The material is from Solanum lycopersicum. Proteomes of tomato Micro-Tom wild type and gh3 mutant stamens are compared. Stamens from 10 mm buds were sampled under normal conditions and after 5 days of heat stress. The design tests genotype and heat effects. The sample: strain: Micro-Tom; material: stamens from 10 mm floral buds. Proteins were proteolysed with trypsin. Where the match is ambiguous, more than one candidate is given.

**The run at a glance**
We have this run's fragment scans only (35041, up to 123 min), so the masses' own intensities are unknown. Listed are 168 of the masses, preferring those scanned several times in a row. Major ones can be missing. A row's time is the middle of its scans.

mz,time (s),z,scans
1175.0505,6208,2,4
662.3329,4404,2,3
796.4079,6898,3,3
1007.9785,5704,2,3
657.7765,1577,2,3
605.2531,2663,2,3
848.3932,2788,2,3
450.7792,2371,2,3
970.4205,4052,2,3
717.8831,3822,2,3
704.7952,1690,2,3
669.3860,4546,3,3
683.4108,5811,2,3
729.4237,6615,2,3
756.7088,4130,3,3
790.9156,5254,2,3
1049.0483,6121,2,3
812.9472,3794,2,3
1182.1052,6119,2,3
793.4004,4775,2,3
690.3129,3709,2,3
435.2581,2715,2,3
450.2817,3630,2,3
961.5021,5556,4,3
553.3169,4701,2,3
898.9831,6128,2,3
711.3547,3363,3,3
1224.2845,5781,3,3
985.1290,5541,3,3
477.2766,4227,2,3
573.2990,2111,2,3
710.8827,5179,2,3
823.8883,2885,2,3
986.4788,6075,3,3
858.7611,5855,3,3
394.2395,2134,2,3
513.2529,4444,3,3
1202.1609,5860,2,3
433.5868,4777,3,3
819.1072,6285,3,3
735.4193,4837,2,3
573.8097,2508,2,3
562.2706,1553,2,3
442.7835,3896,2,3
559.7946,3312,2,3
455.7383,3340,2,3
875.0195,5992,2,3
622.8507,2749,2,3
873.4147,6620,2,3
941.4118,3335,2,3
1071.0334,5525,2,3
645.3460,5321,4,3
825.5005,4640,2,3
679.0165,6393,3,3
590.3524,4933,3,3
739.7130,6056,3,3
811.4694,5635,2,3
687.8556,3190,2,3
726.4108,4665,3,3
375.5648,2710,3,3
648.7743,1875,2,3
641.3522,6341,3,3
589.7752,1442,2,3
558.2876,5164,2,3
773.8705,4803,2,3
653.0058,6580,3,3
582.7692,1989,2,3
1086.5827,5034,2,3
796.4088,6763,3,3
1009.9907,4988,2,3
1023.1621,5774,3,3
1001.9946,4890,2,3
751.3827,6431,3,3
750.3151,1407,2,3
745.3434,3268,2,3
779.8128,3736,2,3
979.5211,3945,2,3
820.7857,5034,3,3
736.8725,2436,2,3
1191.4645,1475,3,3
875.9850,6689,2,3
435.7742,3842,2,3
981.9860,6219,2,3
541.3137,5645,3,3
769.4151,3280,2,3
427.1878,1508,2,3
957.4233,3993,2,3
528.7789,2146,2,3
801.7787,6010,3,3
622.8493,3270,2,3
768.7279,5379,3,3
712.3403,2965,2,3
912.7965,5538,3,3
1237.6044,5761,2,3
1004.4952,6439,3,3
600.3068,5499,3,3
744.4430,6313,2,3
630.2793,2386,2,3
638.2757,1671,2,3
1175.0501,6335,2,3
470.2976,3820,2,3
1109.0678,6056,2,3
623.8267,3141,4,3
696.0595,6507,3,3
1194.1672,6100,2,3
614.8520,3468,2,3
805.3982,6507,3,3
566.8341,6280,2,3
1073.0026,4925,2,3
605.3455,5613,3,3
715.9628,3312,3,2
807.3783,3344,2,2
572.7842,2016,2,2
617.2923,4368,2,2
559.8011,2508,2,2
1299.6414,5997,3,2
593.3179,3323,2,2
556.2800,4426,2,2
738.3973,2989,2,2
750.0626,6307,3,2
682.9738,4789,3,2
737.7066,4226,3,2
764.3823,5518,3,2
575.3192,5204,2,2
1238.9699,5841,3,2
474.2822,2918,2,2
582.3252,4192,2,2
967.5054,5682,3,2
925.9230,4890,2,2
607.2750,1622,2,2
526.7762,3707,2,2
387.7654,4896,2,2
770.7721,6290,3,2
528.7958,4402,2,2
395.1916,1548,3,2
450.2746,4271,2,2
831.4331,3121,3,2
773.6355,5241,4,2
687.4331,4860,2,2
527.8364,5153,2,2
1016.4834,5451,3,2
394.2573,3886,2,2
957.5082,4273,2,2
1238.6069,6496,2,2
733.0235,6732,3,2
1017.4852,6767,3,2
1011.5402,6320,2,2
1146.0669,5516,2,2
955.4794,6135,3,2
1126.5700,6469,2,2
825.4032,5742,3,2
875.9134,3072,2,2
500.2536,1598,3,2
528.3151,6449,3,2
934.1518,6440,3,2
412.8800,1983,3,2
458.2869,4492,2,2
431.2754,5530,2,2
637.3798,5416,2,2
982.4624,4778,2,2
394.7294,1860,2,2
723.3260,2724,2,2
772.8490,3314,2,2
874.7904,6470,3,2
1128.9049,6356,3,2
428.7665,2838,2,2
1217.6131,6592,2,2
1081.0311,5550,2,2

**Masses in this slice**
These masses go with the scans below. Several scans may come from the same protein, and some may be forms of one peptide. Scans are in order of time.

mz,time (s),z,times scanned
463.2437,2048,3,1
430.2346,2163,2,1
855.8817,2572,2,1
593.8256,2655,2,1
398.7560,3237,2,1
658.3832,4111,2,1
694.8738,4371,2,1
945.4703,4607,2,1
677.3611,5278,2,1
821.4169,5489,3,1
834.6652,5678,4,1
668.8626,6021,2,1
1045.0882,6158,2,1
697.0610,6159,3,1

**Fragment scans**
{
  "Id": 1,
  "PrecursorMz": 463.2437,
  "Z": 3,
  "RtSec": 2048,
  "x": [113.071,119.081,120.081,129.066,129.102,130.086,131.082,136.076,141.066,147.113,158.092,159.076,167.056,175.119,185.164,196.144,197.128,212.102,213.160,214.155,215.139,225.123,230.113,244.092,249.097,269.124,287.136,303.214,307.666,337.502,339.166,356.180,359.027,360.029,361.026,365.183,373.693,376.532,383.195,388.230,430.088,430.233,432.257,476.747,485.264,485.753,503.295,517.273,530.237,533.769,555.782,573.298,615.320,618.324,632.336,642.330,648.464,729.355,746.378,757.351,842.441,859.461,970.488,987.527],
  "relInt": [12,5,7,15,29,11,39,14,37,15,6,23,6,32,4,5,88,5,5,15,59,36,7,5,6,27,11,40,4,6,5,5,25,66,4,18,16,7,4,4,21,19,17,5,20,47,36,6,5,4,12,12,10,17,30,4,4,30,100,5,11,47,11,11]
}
Assignments: 175.12 [y1], 303.21 [y2], 432.26 [y3], 503.30 [y4], 632.34 [y5], 746.38 [y6], 373.69 [y6++], 859.46 [y7], 430.23 [y7++], 987.53 [y8], 573.30 [y10++], 158.09 [y1-NH3], 307.67 [y5-H2O++], 729.36 [y6-NH3], 365.18 [y6-NH3++], 842.44 [y7-NH3], 970.49 [y8-NH3], 485.26 [y8-H2O++], 485.75 [y8-NH3++], 225.12 [b2-H2O], 383.20 [b4-H2O], 215.14 [a2], 131.08 [internal-GT-CO], 141.07 [internal-GT-H2O], 159.08 [internal-GT], 212.10 [internal-TQ-H2O], 230.11 [internal-TQ], 244.09 [internal-NE], 269.12 [internal-GTQ-H2O], 287.14 [internal-GTQ]
Proposed sequence: ELGTQINEAEKR
How sure: 99%
From: Uncharacterized protein (A0A3Q7IDV8)
Looks chimeric with: QHTYIETENVR (3+), giving 388.23 [y3], 517.27 [y4], 530.24 [b4], 618.32 [y5]

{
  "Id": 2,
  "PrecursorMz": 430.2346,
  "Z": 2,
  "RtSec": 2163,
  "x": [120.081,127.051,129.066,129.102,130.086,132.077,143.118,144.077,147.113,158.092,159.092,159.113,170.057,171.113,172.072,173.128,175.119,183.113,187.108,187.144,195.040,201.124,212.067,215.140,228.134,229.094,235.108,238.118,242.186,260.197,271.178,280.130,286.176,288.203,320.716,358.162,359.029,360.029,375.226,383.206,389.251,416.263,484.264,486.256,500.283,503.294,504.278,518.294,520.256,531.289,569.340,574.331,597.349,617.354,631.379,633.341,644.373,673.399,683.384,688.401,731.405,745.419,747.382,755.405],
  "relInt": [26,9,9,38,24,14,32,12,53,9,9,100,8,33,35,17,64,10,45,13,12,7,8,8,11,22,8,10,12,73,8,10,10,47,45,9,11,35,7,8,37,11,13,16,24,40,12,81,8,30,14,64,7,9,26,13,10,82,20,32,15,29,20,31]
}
Assignments: 175.12 [y1], 288.20 [y2], 389.25 [y3], 518.29 [y4], 631.38 [y5], 688.40 [y6], 745.42 [y7], 172.07 [b2], 229.09 [b3], 158.09 [y1-NH3], 271.18 [y2-NH3], 500.28 [y4-H2O], 212.07 [b3-NH3], 144.08 [a2], 228.13 [internal-GGI]
Proposed sequence: NGGIETLR
How sure: 99%
From: Phosphoenolpyruvate carboxylase (ppc2, A0A3Q7HGM6)
Looks chimeric with: SVVASGLAR (2+), giving 187.11 [b2], 286.18 [b3], 416.26 [y4], 503.29 [y5], 574.33 [y6], 673.40 [y7]

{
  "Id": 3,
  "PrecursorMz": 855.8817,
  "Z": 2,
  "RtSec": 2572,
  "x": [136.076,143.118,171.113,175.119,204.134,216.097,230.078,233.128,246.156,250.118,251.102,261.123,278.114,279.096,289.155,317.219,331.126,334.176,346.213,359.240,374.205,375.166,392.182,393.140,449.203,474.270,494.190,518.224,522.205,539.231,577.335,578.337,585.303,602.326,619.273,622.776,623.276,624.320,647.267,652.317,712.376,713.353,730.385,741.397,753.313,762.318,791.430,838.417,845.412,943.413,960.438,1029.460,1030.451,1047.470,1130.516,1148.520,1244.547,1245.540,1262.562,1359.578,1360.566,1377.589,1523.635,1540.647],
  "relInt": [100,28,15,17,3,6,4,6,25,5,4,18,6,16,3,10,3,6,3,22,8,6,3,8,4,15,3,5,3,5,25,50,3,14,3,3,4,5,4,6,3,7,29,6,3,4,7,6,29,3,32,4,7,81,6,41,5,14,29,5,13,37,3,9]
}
Assignments: 175.12 [y1], 246.16 [y2], 359.24 [y3], 474.27 [y4], 602.33 [y5], 730.39 [y6], 845.41 [y7], 960.44 [y8], 1047.47 [y9], 1148.52 [y10], 1262.56 [y11], 1377.59 [y12], 1540.65 [y13], 171.11 [b2], 334.18 [b3], 449.20 [b4], 585.30 [y5-NH3], 712.38 [y6-H2O], 713.35 [y6-NH3], 943.41 [y8-NH3], 1029.46 [y9-H2O], 1030.45 [y9-NH3], 1130.52 [y10-H2O], 1244.55 [y11-H2O], 1245.54 [y11-NH3], 622.78 [y11-H2O++], 623.28 [y11-NH3++], 1359.58 [y12-H2O], 1360.57 [y12-NH3], 1523.64 [y13-NH3], 762.32 [y13-NH3++], 647.27 [b6-NH3], 143.12 [a2], 216.10 [internal-NT], 230.08 [internal-DN], 251.10 [internal-YD-CO], 279.10 [internal-YD], 331.13 [internal-DNT], 392.18 [internal-LYD], 393.14 [internal-YDN], 494.19 [internal-YDNT], 136.08 [immonium Y]
Proposed sequence: GLYDNTSDDQQDIAR
How sure: 99%
From: Ribulose bisphosphate carboxylase/oxygenase activase, chloroplastic (LOC101249777, A0A3Q7IN43)

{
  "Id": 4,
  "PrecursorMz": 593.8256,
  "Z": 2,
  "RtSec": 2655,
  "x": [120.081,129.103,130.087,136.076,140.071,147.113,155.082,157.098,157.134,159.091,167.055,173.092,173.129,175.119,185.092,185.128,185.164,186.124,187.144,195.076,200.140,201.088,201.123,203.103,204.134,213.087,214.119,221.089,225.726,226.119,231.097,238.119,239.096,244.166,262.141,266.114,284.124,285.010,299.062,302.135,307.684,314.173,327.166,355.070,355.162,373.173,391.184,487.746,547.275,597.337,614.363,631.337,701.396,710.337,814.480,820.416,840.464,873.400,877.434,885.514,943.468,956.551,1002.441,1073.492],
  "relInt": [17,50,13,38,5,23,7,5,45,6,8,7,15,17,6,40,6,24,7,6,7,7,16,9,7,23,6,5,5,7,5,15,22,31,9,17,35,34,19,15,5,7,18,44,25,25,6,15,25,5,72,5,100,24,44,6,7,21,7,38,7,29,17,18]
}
Assignments: 175.12 [y1], 614.36 [y5], 307.68 [y5++], 701.40 [y6], 814.48 [y7], 885.51 [y8], 956.55 [y9], 231.10 [b2], 302.14 [b3], 373.17 [b4], 597.34 [y5-NH3], 213.09 [b2-H2O], 284.12 [b3-H2O], 355.16 [b4-H2O], 203.10 [a2]
Proposed sequence: ETAALSPTLQR
How sure: 99%
From: J domain-containing protein (LOC101268712, A0A3Q7IT88)
Looks chimeric with: LAEYYGVEDK (2+), giving 147.11 [y1], 185.13 [b2], 262.14 [y2], 314.17 [b3], 391.18 [y3], 547.28 [y5], 710.34 [y6], 873.40 [y7], 1002.44 [y8]

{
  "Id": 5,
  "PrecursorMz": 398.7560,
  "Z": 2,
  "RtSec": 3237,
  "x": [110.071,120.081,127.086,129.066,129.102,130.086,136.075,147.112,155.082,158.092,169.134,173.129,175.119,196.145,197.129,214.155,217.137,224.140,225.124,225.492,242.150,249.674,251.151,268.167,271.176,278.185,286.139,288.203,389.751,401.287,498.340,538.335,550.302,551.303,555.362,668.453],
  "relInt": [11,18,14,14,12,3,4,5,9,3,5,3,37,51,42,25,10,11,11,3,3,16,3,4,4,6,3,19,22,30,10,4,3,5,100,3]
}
Assignments: 175.12 [y1], 288.20 [y2], 401.29 [y3], 498.34 [y4], 249.67 [y4++], 555.36 [y5], 278.19 [y5++], 668.45 [y6], 242.15 [b2], 158.09 [y1-NH3], 538.34 [y5-NH3], 224.14 [b2-H2O], 225.12 [b2-NH3], 214.16 [a2], 271.18 [a3], 389.75 [prec-H2O++], 127.09 [internal-GP-CO], 155.08 [internal-GP], 268.17 [internal-IGP]
Proposed sequence: QIGPLLR
How sure: 50%
Alternatives: QIGPLIR (prob. 50%)
The I/L forms fit the peaks equally well.
From: Glycosyltransferase (NSGT2, R9WUF4)

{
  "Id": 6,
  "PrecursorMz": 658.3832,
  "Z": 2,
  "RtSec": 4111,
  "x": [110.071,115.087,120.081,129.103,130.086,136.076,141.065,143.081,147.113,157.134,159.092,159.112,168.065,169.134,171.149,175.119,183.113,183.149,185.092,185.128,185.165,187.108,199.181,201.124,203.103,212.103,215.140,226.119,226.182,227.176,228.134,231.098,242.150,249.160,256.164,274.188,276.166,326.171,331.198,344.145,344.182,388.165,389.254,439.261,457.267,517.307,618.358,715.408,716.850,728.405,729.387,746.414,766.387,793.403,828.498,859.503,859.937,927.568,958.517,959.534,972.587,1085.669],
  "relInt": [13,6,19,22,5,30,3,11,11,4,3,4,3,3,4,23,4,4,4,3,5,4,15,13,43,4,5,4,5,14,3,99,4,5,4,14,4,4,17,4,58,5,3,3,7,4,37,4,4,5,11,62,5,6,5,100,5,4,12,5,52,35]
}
Assignments: 175.12 [y1], 276.17 [y2], 389.25 [y3], 517.31 [y4], 618.36 [y5], 746.41 [y6], 859.50 [y7], 972.59 [y8], 1085.67 [y9], 231.10 [b2], 344.18 [b3], 457.27 [b4], 728.41 [y6-H2O], 729.39 [y6-NH3], 326.17 [b3-H2O], 439.26 [b4-H2O], 203.10 [a2], 199.18 [internal-LL-CO], 215.14 [internal-LT], 227.18 [internal-LL], 242.15 [internal-LQ]
Proposed sequence: TELLLQTQLTR
How sure: 99%
From: J domain-containing protein (LOC101268712, A0A3Q7IT88)

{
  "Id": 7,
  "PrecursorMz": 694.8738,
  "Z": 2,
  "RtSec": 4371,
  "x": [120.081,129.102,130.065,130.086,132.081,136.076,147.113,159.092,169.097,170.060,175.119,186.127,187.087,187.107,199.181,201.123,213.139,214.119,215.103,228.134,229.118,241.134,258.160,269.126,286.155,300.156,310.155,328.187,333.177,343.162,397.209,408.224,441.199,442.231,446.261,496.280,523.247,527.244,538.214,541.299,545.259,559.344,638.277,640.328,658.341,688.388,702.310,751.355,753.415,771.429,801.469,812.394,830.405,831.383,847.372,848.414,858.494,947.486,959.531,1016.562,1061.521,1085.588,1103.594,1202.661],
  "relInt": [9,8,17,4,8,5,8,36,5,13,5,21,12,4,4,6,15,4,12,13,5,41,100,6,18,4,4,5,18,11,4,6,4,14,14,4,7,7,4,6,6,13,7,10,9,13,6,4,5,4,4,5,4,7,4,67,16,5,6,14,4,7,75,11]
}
Assignments: 147.11 [y1], 333.18 [y3], 446.26 [y4], 559.34 [y5], 688.39 [y6], 801.47 [y7], 858.49 [y8], 1016.56 [y10], 1103.59 [y11], 1202.66 [y12], 286.16 [b2], 830.41 [b8], 129.10 [y1-H2O], 130.09 [y1-NH3], 1085.59 [y11-H2O], 812.39 [b8-H2O], 258.16 [a2], 169.10 [internal-VS-H2O], 187.11 [internal-VS], 300.16 [internal-GIE], 159.09 [immonium W]
Proposed sequence: WVSGTGIELIGEK
How sure: 99%
From: Ribulose bisphosphate carboxylase/oxygenase activase, chloroplastic (LOC101249777, A0A3Q7IN43)
Looks chimeric with: VDLNVPLDDNFK (2+), giving 215.10 [b2], 328.19 [b3], 408.22 [y3], 442.23 [b4], 523.25 [y4], 541.30 [b5], 638.28 [y5], 848.41 [y7], 947.49 [y8], 1061.52 [y9]

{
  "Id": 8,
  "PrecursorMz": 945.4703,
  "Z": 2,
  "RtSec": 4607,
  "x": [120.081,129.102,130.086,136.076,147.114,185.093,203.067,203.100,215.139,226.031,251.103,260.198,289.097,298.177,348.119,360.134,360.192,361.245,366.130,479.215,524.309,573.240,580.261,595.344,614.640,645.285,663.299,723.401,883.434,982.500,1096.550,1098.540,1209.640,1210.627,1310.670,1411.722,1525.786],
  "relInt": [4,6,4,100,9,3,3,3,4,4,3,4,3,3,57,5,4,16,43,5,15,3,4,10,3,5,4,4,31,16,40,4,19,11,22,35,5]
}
Assignments: 147.11 [y1], 260.20 [y2], 361.25 [y3], 524.31 [y4], 595.34 [y5], 723.40 [y6], 883.43 [y7], 982.50 [y8], 1096.55 [y9], 1209.64 [y10], 1310.67 [y11], 1411.72 [y12], 203.07 [b2], 366.13 [b3], 479.22 [b4], 580.26 [b5], 129.10 [y1-H2O], 130.09 [y1-NH3], 348.12 [b3-H2O], 663.30 [b6-H2O], 215.14 [internal-IT], 251.10 [internal-SY], 289.10 [internal-C[+57.0215]Q], 360.13 [internal-C[+57.0215]QA], 136.08 [immonium Y]
Proposed sequence: DSYITTLNVC[+57.0215]QAYTLK
How sure: 99%
From: Phosphoenolpyruvate carboxylase (ppc2, A0A3Q7HGM6)

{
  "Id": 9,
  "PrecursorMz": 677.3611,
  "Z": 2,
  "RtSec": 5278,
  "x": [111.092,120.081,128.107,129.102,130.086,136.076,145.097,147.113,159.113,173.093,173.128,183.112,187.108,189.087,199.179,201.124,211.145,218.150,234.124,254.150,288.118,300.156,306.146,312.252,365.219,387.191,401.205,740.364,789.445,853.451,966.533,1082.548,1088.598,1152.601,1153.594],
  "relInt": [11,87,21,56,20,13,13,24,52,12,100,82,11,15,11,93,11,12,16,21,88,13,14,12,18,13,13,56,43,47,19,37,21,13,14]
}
Assignments: 147.11 [y1], 218.15 [y2], 365.22 [y3], 740.36 [y6], 853.45 [y7], 966.53 [y8], 1152.60 [y10], 201.12 [b2], 387.19 [b4], 129.10 [y1-H2O], 130.09 [y1-NH3], 789.45 [y7-CH4SO], 1088.60 [y10-CH4SO], 183.11 [b2-H2O], 254.15 [b3-H2O], 173.13 [a2], 145.10 [internal-TA-CO], 173.09 [internal-TA], 288.12 [internal-TAD], 300.16 [internal-ADL], 401.21 [internal-TADL], 120.08 [immonium F]
Proposed sequence: VTADLIEM[+15.9949]VFAK at M+1
How sure: 99%
From: Phosphoenolpyruvate carboxylase (ppc2, A0A3Q7HGM6)

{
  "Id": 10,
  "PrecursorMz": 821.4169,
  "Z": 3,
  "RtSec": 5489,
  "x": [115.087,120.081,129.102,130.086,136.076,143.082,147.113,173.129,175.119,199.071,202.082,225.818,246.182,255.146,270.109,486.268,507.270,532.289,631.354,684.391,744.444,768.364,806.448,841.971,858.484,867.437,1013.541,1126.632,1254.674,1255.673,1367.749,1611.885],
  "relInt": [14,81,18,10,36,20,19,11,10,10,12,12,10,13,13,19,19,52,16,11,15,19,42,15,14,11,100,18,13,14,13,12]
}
Assignments: 147.11 [y1], 246.18 [y2], 173.13 [y3++], 1013.54 [y9], 507.27 [y9++], 1126.63 [y10], 1254.67 [y11], 1367.75 [y12], 684.39 [y12++], 1611.89 [y14], 806.45 [y14++], 841.97 [y15++], 143.08 [b2], 129.10 [y1-H2O], 130.09 [y1-NH3], 115.09 [a2], 202.08 [internal-GGS], 486.27 [internal-PFLQ], 120.08 [immonium F], 136.08 [immonium Y], 1255.67 [y11 13C]
Proposed sequence: AAGGSSEGYAPFLQLPHFSEAVVK
How sure: 90%
From: J domain-containing protein (LOC101268712, A0A3Q7IT88)

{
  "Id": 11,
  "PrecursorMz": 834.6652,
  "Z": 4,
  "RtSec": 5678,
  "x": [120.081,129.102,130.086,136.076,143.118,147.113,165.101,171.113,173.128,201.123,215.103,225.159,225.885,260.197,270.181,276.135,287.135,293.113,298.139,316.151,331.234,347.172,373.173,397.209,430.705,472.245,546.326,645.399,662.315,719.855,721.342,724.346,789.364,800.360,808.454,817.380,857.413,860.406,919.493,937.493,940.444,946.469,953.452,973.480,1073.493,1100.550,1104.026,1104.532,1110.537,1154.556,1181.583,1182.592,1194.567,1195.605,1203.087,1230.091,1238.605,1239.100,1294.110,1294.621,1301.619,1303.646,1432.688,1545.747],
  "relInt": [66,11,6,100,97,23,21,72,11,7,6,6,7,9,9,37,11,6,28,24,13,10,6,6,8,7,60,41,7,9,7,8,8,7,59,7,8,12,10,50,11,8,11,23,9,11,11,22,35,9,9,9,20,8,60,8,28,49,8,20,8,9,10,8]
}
Assignments: 147.11 [y1], 260.20 [y2], 331.23 [y3], 546.33 [y5], 645.40 [y6], 808.45 [y7], 937.49 [y8], 1100.55 [y9], 1301.62 [y11], 1432.69 [y12], 1545.75 [y13], 1104.03 [y20++], 1154.56 [y21++], 1203.09 [y22++], 1238.61 [y23++], 171.11 [b2], 270.18 [b3], 472.25 [b5], 129.10 [y1-H2O], 130.09 [y1-NH3], 919.49 [y8-H2O], 1194.57 [y22-NH3++], 1230.09 [y23-NH3++], 1294.11 [y24-NH3++], 143.12 [a2], 173.13 [internal-SL-CO], 201.12 [internal-SL], 215.10 [internal-VD], 276.14 [internal-FQ], 287.14 [internal-SQA], 293.11 [internal-YE], 298.14 [internal-DSL-H2O], 316.15 [internal-DSL], 347.17 [internal-FQA], 120.08 [immonium F], 136.08 [immonium Y], 1104.53 [y20++ 13C], 1239.10 [y23++ 13C], 1294.62 [y24-NH3++ 13C]
Proposed sequence: GLVDSLFQAPTGTGTHHAIMNSYEYVSQALK
How sure: 99%
From: Ribulose bisphosphate carboxylase/oxygenase activase, chloroplastic (LOC101249777, A0A3Q7IN43)

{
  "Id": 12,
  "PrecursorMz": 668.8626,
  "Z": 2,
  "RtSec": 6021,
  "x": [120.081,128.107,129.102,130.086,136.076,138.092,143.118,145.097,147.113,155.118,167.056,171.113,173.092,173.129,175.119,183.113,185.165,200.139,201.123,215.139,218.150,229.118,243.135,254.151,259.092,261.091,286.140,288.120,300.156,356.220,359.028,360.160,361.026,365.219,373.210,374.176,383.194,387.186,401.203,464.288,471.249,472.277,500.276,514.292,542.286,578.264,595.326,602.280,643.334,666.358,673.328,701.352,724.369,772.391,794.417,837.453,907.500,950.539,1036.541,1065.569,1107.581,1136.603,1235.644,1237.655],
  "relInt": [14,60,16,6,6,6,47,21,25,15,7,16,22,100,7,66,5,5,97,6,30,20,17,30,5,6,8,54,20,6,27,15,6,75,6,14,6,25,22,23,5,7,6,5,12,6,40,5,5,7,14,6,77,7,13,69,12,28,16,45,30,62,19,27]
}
Assignments: 147.11 [y1], 218.15 [y2], 365.22 [y3], 464.29 [y4], 595.33 [y5], 724.37 [y6], 837.45 [y7], 950.54 [y8], 1065.57 [y9], 1136.60 [y10], 1237.66 [y11], 201.12 [b2], 387.19 [b4], 500.28 [b5], 129.10 [y1-H2O], 130.09 [y1-NH3], 200.14 [y2-H2O], 183.11 [b2-H2O], 254.15 [b3-H2O], 173.13 [a2], 472.28 [a5], 145.10 [internal-TA-CO], 173.09 [internal-TA], 215.14 [internal-IE-CO], 229.12 [internal-DL], 243.14 [internal-IE], 261.09 [internal-EM], 288.12 [internal-TAD], 300.16 [internal-ADL], 356.22 [internal-LIE], 360.16 [internal-EMV], 374.18 [internal-IEM], 401.20 [internal-TADL], 471.25 [internal-DLIE], 120.08 [immonium F]
Proposed sequence: VTADLIEMVFAK
How sure: 99%
From: Phosphoenolpyruvate carboxylase (ppc2, A0A3Q7HGM6)

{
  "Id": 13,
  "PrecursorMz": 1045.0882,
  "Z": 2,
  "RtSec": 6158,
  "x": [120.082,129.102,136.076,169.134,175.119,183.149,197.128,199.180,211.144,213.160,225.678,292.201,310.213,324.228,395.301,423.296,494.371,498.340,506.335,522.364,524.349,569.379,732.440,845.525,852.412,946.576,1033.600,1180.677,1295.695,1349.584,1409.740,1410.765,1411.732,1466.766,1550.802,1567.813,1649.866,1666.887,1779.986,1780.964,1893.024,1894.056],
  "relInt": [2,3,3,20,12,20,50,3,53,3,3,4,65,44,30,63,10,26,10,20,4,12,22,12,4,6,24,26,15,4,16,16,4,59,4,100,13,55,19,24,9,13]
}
Assignments: 175.12 [y1], 498.34 [y4], 569.38 [y5], 732.44 [y6], 845.53 [y7], 946.58 [y8], 1033.60 [y9], 1180.68 [y10], 1295.70 [y11], 1409.74 [y12], 1466.77 [y13], 1567.81 [y14], 1666.89 [y15], 1779.99 [y16], 1893.02 [y17], 197.13 [b2], 310.21 [b3], 423.30 [b4], 522.36 [b5], 1550.80 [y14-NH3], 1649.87 [y15-NH3], 292.20 [b3-H2O], 169.13 [a2], 395.30 [a4], 494.37 [a5], 183.15 [internal-PI-CO], 211.14 [internal-PI], 213.16 [internal-IV], 324.23 [internal-PII], 120.08 [immonium F], 136.08 [immonium Y]
Proposed sequence: VPIIVTGNDFSTLYAPLIR
How sure: 99%
From: Ribulose bisphosphate carboxylase/oxygenase activase, chloroplastic (LOC101249777, A0A3Q7IN43)

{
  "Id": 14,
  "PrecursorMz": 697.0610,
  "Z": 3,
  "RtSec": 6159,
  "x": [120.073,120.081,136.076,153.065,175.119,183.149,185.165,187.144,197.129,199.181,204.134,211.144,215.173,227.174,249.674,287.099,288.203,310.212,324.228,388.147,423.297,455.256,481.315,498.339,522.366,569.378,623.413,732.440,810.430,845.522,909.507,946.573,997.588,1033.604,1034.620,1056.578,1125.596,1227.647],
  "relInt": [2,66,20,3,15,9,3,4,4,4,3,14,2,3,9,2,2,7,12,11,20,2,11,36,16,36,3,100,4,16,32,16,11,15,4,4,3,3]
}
Same neutral mass as scan 13, in a different charge state and at about the same time. Recurring here: scan 13's b5, y1, y4, y5, y6, y7, y8 and y9.
Assignments: 175.12 [y1], 288.20 [y2], 498.34 [y4], 249.67 [y4++], 569.38 [y5], 732.44 [y6], 845.52 [y7], 946.57 [y8], 1033.60 [y9], 197.13 [b2], 310.21 [b3], 423.30 [b4], 522.37 [b5], 623.41 [b6], 909.51 [b9], 1056.58 [b10], 481.32 [y4-NH3], 1125.60 [b11-H2O], 183.15 [internal-PI-CO], 199.18 [internal-II-CO], 211.14 [internal-PI], 227.17 [internal-II], 287.10 [internal-GND], 324.23 [internal-PII], 388.15 [internal-TGND], 120.08 [immonium F], 136.08 [immonium Y]
Proposed sequence: VPIIVTGNDFSTLYAPLIR
How sure: 99%
From: Ribulose bisphosphate carboxylase/oxygenase activase, chloroplastic (LOC101249777, A0A3Q7IN43)

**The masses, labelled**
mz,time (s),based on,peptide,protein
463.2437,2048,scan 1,ELGTQINEAEKR,Uncharacterized protein (A0A3Q7IDV8)
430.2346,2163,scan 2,NGGIETLR,ppc2
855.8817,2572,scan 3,GLYDNTSDDQQDIAR,"Ribulose bisphosphate carboxylase/oxygenase activase, chloroplastic (A0A3Q7IN43)"
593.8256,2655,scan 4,ETAALSPTLQR,J domain-containing protein (A0A3Q7IT88)
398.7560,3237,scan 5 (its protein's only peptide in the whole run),QIGPLLR (I or L uncertain),NSGT2 (rests on one peptide)
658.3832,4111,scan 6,TELLLQTQLTR,J domain-containing protein (A0A3Q7IT88)
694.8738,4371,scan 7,WVSGTGIELIGEK,"Ribulose bisphosphate carboxylase/oxygenase activase, chloroplastic (A0A3Q7IN43)"
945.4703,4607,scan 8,DSYITTLNVC[+57.0215]QAYTLK,ppc2
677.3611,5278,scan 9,VTADLIEM[+15.9949]VFAK at M+1,ppc2
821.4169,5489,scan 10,AAGGSSEGYAPFLQLPHFSEAVVK,J domain-containing protein (A0A3Q7IT88)
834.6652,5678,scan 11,GLVDSLFQAPTGTGTHHAIMNSYEYVSQALK,"Ribulose bisphosphate carboxylase/oxygenase activase, chloroplastic (A0A3Q7IN43)"
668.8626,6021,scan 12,VTADLIEMVFAK,ppc2
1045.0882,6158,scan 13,VPIIVTGNDFSTLYAPLIR,"Ribulose bisphosphate carboxylase/oxygenase activase, chloroplastic (A0A3Q7IN43)"
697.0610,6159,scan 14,VPIIVTGNDFSTLYAPLIR,"Ribulose bisphosphate carboxylase/oxygenase activase, chloroplastic (A0A3Q7IN43)"

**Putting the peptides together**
- Scans 2, 8, 9 and 12: 3 peptides of Phosphoenolpyruvate carboxylase (ppc2, A0A3Q7HGM6). These scans cover residues 760-767, 818-829 and 889-904 of its 964 residues.
- Scans 3, 7, 11, 13 and 14: 4 peptides of Ribulose bisphosphate carboxylase/oxygenase activase, chloroplastic (LOC101249777, A0A3Q7IN43). These scans cover residues 72-86, 89-119, 277-295 and 359-371 of its 434 residues.
- Scans 4, 6 and 10: 3 peptides of J domain-containing protein (LOC101268712, A0A3Q7IT88). These scans cover residues 303-324 and 380-403 of its 686 residues.